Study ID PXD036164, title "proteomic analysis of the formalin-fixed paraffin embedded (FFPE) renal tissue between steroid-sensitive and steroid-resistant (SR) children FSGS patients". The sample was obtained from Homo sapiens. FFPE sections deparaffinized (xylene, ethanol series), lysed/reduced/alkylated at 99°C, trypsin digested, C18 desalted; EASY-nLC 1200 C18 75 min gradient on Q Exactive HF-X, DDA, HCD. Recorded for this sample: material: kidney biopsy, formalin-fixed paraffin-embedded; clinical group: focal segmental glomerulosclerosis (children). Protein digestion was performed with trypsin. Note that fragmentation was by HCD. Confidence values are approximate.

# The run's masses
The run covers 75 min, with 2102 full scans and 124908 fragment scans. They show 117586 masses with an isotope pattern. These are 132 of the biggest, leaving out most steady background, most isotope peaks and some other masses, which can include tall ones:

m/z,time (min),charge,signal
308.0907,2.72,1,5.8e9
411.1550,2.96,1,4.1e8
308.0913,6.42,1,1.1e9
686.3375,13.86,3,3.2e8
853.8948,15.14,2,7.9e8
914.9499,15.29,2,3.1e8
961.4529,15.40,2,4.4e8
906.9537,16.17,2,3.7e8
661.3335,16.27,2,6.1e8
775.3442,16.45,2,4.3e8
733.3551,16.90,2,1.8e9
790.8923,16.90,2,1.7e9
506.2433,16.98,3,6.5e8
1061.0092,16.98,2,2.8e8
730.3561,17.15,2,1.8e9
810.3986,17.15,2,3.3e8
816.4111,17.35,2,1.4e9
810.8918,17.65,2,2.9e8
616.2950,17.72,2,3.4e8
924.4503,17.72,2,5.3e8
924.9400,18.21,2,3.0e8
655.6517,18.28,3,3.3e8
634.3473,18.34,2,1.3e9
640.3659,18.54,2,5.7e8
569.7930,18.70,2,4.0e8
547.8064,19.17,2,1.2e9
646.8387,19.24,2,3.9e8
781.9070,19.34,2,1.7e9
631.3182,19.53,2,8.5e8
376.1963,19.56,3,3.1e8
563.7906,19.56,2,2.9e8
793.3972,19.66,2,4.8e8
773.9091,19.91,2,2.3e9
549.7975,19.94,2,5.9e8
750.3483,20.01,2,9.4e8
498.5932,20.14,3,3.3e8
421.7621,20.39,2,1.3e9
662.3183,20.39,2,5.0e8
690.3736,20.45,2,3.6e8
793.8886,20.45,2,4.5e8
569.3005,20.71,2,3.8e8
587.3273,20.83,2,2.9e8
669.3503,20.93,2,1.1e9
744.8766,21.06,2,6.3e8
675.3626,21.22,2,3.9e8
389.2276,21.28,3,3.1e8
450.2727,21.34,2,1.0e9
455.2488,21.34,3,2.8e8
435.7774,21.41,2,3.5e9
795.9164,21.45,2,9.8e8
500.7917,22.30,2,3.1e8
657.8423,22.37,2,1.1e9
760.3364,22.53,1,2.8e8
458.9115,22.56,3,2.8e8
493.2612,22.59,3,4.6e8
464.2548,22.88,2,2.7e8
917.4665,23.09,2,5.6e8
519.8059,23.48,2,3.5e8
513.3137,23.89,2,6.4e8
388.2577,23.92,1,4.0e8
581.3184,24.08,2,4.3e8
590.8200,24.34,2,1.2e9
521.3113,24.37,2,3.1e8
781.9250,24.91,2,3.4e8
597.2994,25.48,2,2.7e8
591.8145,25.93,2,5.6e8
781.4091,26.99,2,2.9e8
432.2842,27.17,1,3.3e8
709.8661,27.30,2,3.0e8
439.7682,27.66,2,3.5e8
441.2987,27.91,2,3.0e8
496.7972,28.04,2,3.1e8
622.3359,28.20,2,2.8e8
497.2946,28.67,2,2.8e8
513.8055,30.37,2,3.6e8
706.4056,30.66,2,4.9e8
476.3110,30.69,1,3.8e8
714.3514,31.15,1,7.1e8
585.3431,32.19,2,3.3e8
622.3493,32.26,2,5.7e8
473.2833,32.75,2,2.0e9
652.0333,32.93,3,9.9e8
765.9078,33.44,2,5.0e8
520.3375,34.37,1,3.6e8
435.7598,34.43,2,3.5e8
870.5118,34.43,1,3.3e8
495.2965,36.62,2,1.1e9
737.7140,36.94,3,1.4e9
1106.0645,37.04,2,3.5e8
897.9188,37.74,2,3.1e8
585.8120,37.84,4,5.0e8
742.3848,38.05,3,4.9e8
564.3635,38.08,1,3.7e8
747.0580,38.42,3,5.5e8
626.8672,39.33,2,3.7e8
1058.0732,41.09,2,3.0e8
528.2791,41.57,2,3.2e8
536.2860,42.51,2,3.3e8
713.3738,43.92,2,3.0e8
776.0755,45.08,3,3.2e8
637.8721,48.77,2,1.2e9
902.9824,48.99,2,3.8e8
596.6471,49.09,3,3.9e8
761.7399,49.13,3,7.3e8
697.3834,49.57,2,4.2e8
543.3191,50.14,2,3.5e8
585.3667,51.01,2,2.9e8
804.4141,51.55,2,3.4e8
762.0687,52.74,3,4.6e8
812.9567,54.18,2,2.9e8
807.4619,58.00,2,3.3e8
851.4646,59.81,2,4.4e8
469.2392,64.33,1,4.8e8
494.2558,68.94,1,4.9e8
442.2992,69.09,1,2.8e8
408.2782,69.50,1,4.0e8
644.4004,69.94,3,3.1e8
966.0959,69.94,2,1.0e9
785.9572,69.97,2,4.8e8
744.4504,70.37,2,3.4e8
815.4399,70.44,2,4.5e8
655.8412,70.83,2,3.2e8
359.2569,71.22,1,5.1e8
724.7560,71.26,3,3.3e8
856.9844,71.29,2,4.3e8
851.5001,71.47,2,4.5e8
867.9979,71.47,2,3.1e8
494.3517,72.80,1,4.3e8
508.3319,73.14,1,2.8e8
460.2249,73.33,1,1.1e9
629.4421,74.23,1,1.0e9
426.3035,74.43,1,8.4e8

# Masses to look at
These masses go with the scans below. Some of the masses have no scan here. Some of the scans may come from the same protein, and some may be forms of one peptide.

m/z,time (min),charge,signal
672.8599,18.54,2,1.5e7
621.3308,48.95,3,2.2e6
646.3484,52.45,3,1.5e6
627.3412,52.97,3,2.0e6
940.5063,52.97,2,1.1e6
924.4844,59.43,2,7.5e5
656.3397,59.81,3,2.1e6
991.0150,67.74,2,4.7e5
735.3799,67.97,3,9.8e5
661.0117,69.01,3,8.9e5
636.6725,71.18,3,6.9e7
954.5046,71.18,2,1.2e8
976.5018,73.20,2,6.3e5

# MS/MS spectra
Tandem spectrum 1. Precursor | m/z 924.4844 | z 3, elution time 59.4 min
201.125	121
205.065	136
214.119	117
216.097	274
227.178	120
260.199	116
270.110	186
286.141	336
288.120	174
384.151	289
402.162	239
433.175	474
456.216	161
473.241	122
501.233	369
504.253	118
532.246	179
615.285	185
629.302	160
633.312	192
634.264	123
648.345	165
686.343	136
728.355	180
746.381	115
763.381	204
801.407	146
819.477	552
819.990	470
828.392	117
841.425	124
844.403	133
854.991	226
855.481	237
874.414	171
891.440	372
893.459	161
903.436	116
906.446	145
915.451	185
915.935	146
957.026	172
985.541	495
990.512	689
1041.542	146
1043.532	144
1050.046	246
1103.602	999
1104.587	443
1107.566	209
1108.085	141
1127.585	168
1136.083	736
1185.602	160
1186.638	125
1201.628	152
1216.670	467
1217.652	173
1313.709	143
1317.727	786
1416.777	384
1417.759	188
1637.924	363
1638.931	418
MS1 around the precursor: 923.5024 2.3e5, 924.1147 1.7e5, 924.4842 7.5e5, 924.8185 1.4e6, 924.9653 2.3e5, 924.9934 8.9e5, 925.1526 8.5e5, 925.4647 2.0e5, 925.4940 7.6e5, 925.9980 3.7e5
ID: DATNVGDEGGFAPNILENK(me)EGLE(me)LLK (less likely, 10%) / DATNVGDEGGFAPNILENK(me)E(me)GLELLK (less likely, 10%) / DATNVGDEGGFAPNILE(me)NK(me)EGLELLK (less likely, 10%) / anything else (more likely than not, 70%)
The site of the modification is ambiguous.
Ions assigned (top candidate): 260.199 [y2], 270.110 [b3-H2O], 288.120 [b3], 384.151 [b4-H2O], 402.162 [b4], 501.233 [b5], 819.477 [y14 2+], 854.991 [y15 2+], 957.026 [y17 2+], 985.541 [y18 2+], 1041.542 [y19-NH3 2+], 1107.566 [y20 2+], 1127.585 [y21-NH3 2+], 1136.083 [y21 2+], 1185.602 [y22 2+], 1637.924 [y14], 1638.931 [y14 13C]

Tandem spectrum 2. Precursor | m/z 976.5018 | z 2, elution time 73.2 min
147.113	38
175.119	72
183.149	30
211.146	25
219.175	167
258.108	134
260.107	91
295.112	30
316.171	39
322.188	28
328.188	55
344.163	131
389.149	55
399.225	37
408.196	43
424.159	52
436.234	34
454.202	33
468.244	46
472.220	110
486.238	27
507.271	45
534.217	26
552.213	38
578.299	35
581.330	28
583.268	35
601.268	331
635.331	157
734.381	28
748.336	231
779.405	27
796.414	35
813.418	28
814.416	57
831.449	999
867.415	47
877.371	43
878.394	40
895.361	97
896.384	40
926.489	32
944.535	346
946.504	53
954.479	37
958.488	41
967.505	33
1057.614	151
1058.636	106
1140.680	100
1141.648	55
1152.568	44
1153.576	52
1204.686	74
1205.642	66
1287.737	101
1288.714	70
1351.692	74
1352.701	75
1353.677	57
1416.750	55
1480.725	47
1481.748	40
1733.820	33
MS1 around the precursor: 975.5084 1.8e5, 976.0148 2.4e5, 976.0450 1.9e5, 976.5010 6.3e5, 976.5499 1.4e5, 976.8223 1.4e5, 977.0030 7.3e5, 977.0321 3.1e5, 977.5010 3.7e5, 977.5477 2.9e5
ID: (fo)-LAMQEFM(ox)ILPVGAANFR (highly likely, 90%)
Ions assigned: 175.119 [y1], 183.149 [int(LP-CO)], 211.146 [int(LP)], 258.108 [int(QE)], 260.107 [int(MQ)], 295.112 [int(FM(ox))], 316.171 [a3], 322.188 [y2], 344.163 [b3], 389.149 [int(MQE)], 408.196 [int(FM(ox)I)], 436.234 [y3], 472.220 [b4], 507.271 [y4], 552.213 [int(QEFM(ox))], 578.299 [y5], 601.268 [b5], 635.331 [y6], 734.381 [y7], 748.336 [b6], 796.414 [y14-NH3 2+], 814.416 [y8-NH3], 831.449 [y8], 877.371 [b7-H2O], 895.361 [b7], 944.535 [y9], 967.505 [precursor-H2O 2+], 1057.614 [y10], 1351.692 [y12], 1352.701 [y12 13C]

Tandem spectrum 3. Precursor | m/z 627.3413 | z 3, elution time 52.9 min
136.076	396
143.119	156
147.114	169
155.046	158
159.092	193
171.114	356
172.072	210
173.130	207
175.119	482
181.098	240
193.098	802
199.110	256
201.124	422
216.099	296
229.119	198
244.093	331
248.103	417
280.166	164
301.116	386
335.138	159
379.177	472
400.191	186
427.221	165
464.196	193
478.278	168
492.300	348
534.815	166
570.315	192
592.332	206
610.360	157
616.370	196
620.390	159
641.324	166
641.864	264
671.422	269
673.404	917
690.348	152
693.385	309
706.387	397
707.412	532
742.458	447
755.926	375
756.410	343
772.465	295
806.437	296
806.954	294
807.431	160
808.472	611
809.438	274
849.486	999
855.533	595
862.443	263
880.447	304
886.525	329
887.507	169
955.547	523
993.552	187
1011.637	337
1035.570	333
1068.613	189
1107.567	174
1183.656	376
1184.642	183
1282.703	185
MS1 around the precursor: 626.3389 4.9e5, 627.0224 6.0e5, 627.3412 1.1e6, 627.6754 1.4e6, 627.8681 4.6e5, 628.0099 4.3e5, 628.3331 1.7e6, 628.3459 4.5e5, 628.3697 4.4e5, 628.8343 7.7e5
ID: GNPTVEVDLFTSKGLFR (almost certain, 99%)
Ions assigned: 155.046 [b2-NH3], 172.072 [b2], 175.119 [y1], 427.221 [int(PTVE)], 478.278 [y8 2+], 492.300 [y4], 534.815 [y9 2+], 570.315 [y15 3+], 592.332 [y10 2+], 620.390 [y5], 641.864 [y11 2+], 706.387 [y12 2+], 707.412 [y6], 755.926 [y13 2+], 806.437 [y14 2+], 808.472 [y7], 955.547 [y8], 1068.613 [y9], 1183.656 [y10], 1282.703 [y11]

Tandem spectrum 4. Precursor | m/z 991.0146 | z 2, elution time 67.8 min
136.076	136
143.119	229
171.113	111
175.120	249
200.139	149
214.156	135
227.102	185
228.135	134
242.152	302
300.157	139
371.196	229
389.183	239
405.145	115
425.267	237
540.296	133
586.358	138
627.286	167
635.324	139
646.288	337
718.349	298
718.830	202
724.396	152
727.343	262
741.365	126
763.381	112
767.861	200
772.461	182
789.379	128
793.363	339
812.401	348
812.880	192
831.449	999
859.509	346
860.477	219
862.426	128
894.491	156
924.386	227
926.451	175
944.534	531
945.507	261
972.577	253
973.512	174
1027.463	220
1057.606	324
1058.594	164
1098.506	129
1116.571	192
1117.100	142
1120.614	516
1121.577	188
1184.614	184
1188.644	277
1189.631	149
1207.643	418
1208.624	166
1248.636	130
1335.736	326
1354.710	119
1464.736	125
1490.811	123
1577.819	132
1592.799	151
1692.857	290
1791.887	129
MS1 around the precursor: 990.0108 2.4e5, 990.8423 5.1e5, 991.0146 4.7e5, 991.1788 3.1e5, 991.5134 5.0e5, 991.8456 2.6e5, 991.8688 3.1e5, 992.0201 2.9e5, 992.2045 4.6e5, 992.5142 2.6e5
Relative to scan 2, the neutral mass is about 29.03 Da heavier. Recurring here: scan 2's y1, y6, y8, y9 and y10. Moved by the same mass: scan 2's b7 to 924.386.
ID: (cam)-LAM(ox)QEFMILPVGAANFR (highly likely, 90%)
Ions assigned: 143.119 [a1], 171.113 [b1], 175.120 [y1], 214.156 [a2], 228.135 [int(VGA)], 242.152 [b2], 389.183 [b3], 405.145 [int(M(ox)QE)], 635.324 [y6], 646.288 [b5], 793.363 [b6], 831.449 [y8], 924.386 [b7], 944.534 [y9], 1057.606 [y10], 1188.644 [y11], 1335.736 [y12], 1592.799 [y14]

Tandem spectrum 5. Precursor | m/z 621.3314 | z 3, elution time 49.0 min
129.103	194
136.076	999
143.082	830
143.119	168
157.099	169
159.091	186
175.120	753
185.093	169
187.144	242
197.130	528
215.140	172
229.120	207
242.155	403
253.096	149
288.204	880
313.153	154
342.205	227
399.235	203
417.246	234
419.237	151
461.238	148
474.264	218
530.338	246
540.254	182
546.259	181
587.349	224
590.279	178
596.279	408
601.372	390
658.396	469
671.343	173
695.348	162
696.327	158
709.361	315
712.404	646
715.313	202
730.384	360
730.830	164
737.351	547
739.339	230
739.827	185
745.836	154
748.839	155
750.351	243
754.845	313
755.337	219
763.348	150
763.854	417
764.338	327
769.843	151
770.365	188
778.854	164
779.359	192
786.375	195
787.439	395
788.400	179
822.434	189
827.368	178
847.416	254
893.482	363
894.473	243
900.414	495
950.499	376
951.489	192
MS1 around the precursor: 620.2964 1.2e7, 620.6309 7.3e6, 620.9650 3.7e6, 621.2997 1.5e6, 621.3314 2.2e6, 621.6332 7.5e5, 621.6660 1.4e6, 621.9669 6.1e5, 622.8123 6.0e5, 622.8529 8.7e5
ID: AAVPSGASTGIYE(cam)ALELR (less likely, 35%) / anything else (more likely than not, 65%)
Ions assigned: 136.076 [Imm-Y], 143.082 [b2], 175.120 [y1], 242.155 [b3], 288.204 [y2], 313.153 [int(PSGA)], 399.235 [y3-H2O], 417.246 [y3], 530.338 [y4], 601.372 [y5], 787.439 [y6], 894.473 [b11-H2O], 950.499 [y7]

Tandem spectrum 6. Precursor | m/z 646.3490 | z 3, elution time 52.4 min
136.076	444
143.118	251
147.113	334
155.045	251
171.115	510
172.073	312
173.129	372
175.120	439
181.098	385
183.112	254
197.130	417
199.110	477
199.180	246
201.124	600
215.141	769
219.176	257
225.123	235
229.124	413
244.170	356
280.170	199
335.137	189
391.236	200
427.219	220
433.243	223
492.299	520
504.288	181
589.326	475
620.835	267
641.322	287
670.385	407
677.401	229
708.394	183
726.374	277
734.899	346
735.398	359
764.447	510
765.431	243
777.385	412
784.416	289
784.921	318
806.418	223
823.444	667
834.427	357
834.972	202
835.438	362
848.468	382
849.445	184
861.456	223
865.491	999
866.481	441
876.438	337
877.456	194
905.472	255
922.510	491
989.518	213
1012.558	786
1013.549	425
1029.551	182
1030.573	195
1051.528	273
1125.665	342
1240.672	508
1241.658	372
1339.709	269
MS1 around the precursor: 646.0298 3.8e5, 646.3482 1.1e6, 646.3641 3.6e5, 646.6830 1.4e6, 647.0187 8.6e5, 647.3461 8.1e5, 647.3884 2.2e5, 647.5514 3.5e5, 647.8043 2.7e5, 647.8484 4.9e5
Compared with scan 3, the neutral mass is about 57.02 Da heavier. Recurring here: scan 3's b2, y1 and y4. Moved by the same mass: scan 3's y5 to 677.401, y6 to 764.447, y7 to 865.491, y8 to 1012.558, y10 to 1240.672.
ID: GNPTVEVDLFTSK(cam)GLFR (more likely than not, 75%) / anything else (less likely, 25%)
Ions assigned: 155.045 [b2-NH3], 172.073 [b2], 175.120 [y1], 427.219 [int(PTVE)], 433.243 [y7 2+], 492.299 [y4], 589.326 [y15 3+], 620.835 [y10 2+], 670.385 [y11 2+], 677.401 [y5], 726.374 [y12-NH3 2+], 734.899 [y12 2+], 735.398 [y12 2+ 13C], 764.447 [y6], 784.416 [y13 2+], 784.921 [y13 2+ 13C], 848.468 [y7-NH3], 865.491 [y7], 1012.558 [y8], 1240.672 [y10]

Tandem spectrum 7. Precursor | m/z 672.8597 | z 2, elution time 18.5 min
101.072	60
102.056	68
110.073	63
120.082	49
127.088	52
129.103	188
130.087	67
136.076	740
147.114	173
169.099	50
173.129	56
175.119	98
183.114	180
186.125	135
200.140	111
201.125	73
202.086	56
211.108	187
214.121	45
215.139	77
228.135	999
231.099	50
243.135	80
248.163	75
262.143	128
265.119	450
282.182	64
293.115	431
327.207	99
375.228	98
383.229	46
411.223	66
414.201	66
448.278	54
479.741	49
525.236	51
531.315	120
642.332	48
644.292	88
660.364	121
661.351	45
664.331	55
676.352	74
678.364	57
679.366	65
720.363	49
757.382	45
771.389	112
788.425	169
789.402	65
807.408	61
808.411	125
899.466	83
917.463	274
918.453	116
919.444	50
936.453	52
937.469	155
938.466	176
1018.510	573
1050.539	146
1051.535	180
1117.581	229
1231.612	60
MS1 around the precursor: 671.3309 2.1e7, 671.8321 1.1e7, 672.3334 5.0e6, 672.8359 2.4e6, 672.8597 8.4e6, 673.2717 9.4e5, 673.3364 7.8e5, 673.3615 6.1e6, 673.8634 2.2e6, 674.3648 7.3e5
ID: LNVTEQEK(fo)IDK (highly likely, 90%)
Ions assigned: 101.072 [Imm-Q], 102.056 [Imm-E], 129.103 [y1-H2O], 130.087 [y1-NH3], 147.114 [y1], 173.129 [int(VT-CO)], 183.114 [int(VT-H2O)], 186.125 [int(NV-CO)], 200.140 [a2], 201.125 [int(VT)], 211.108 [b2-NH3], 214.121 [int(NV)], 228.135 [b2], 231.099 [int(TE)], 262.143 [y2], 327.207 [b3], 375.228 [y3], 411.223 [b4-NH3], 414.201 [int(QEK(fo))], 531.315 [y4], 660.364 [y5], 664.331 [precursor-NH3 2+], 771.389 [y6-NH3], 788.425 [y6], 899.466 [y7-H2O], 917.463 [y7], 1018.510 [y8], 1117.581 [y9], 1231.612 [y10]

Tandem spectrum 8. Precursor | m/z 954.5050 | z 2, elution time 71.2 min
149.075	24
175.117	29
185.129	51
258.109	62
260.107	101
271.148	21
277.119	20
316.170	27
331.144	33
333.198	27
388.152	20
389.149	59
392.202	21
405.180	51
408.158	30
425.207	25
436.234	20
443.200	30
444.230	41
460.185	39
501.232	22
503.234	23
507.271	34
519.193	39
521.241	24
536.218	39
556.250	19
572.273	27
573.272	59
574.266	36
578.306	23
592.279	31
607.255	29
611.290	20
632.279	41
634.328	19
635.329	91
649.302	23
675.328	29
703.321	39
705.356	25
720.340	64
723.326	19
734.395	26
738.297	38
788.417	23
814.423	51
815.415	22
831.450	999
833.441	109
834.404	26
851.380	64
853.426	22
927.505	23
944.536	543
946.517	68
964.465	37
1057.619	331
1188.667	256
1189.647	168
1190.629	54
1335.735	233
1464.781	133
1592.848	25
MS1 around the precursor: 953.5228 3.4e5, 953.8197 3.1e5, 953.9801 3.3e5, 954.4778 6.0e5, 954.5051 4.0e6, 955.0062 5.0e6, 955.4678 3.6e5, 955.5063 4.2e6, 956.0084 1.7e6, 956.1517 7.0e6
Relative to scan 4, this peptide measures about 73.02 Da lighter. Shared peaks include that scan's y1, y6, y8, y9, y10, y11 and y12. Moved by the same mass: that scan's b3 to 316.170, b5 to 573.272, b6 to 720.340, b7 to 851.380.
ID: LAMQEFMILPVGAANFR (almost certain, 99%)
Ions assigned: 175.117 [y1], 185.129 [b2], 258.109 [int(QE)], 260.107 [int(MQ)], 277.119 [int(EF)], 316.170 [b3], 331.144 [int(AMQ)], 389.149 [int(MQE)], 392.202 [int(FMI)], 405.180 [int(QEF)], 408.158 [int(EFM)], 436.234 [y3], 444.230 [b4], 460.185 [int(AMQE)], 507.271 [y4], 521.241 [int(EFMI)], 536.218 [int(MQEF)], 556.250 [b5-NH3], 573.272 [b5], 578.306 [y5], 635.329 [y6], 703.321 [b6-NH3], 720.340 [b6], 734.395 [y7], 788.417 [y14-NH3 2+], 814.423 [y8-NH3], 831.450 [y8], 851.380 [b7], 853.426 [y15-H2O 2+], 927.505 [y9-NH3], 944.536 [y9], 964.465 [b8], 1057.619 [y10], 1188.667 [y11], 1335.735 [y12], 1464.781 [y13], 1592.848 [y14]

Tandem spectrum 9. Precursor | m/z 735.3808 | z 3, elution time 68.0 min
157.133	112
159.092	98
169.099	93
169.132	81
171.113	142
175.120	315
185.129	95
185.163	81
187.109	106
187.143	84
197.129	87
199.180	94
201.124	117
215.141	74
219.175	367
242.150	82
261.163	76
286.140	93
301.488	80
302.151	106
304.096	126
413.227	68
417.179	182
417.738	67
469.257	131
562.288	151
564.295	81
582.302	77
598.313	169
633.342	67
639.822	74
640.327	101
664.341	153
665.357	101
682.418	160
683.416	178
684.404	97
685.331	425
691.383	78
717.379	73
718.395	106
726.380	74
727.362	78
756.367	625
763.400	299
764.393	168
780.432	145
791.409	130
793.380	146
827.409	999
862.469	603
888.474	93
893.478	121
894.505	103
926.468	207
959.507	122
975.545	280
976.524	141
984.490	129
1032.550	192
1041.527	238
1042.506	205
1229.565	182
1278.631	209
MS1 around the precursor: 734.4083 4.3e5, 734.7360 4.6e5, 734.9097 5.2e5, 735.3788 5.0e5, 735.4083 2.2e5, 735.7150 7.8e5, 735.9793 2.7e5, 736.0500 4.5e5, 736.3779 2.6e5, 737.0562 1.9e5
ID: unknown

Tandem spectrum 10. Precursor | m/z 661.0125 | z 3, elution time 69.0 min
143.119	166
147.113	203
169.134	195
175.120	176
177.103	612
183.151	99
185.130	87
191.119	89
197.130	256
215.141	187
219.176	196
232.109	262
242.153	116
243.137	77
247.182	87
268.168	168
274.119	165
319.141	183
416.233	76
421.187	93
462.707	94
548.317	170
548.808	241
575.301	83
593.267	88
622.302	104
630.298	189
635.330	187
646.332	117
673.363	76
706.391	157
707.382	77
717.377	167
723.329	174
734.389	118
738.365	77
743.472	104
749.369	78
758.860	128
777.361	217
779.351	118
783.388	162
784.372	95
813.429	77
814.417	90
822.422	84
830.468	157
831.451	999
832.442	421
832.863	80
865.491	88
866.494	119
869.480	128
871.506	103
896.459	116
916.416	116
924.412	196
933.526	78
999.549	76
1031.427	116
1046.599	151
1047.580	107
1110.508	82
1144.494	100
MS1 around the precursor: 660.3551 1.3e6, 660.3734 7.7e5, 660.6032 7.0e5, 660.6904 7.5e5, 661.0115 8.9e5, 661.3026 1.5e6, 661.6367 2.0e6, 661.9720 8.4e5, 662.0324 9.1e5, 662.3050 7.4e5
Same neutral mass as scan 4, at another charge. A modification may sit on another residue here, which would move the fragments between the two sites. Shared peaks include that scan's b2, y1, y6 and y8.
ID: (cam)-LAMQEFM(ox)ILPVGAANFR (about even, 55%) / LAM(cam)QEFM(ox)ILPVGAANFR (less likely, 10%) / LAMQE(cam)FM(ox)ILPVGAANFR (less likely, 5%) / anything else (less likely, 30%)
The site of the modification is ambiguous.
Ions assigned (top candidate): 143.119 [a1], 175.120 [y1], 242.153 [b2], 416.233 [y8 2+], 630.298 [b5], 635.330 [y6], 717.377 [y7-NH3], 734.389 [y7], 749.369 [a6], 777.361 [b6], 814.417 [y8-NH3], 831.451 [y8], 924.412 [b7]

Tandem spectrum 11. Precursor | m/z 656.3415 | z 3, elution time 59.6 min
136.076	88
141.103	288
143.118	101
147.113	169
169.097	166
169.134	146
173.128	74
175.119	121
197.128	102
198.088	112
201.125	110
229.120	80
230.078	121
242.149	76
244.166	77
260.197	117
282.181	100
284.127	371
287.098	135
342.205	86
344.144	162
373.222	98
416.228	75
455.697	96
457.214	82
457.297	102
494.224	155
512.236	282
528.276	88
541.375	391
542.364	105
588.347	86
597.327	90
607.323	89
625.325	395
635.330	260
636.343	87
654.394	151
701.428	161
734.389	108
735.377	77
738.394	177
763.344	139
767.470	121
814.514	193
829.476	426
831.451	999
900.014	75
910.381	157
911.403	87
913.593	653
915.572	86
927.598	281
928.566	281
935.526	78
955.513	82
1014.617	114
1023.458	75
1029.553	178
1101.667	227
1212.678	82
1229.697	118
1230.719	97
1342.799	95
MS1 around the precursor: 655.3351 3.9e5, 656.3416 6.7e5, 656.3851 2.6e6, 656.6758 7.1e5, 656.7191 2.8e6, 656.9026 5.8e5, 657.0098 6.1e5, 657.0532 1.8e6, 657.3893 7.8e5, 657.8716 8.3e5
ID: not identified

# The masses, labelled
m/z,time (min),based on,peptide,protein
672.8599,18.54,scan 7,LNVTEQEK(fo)IDK,ENO1
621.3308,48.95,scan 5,AAVPSGASTGIYE(cam)ALELR (only a guess),"ENO1 (or a close relative), if the peptide is right"
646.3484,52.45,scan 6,GNPTVEVDLFTSK(cam)GLFR (uncertain),"ENO1, if the peptide is right"
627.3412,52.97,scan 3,GNPTVEVDLFTSKGLFR,ENO1
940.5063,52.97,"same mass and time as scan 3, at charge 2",GNPTVEVDLFTSKGLFR,ENO1
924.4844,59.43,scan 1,DATNVGDEGGFAPNILENK(me)EGLE(me)LLK (only a guess),"ENO1, if the peptide is right"
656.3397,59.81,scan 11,not assigned,-
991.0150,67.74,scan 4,(cam)-LAM(ox)QEFMILPVGAANFR,ENO1
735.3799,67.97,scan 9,not assigned,-
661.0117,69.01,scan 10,(cam)-LAMQEFM(ox)ILPVGAANFR (uncertain),"ENO1, if the peptide is right"
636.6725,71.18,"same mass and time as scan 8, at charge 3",LAMQEFMILPVGAANFR,ENO1
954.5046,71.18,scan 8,LAMQEFMILPVGAANFR,ENO1
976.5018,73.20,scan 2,(fo)-LAMQEFM(ox)ILPVGAANFR,ENO1

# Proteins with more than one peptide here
- Scans 2, 3, 4, 7 and 8: 3 peptides of Alpha-enolase (ENO1, P06733). These scans cover residues 16-32, 82-92 and 163-179 of its 434 residues. Scans 1, 5, 6 and 10 may belong here too.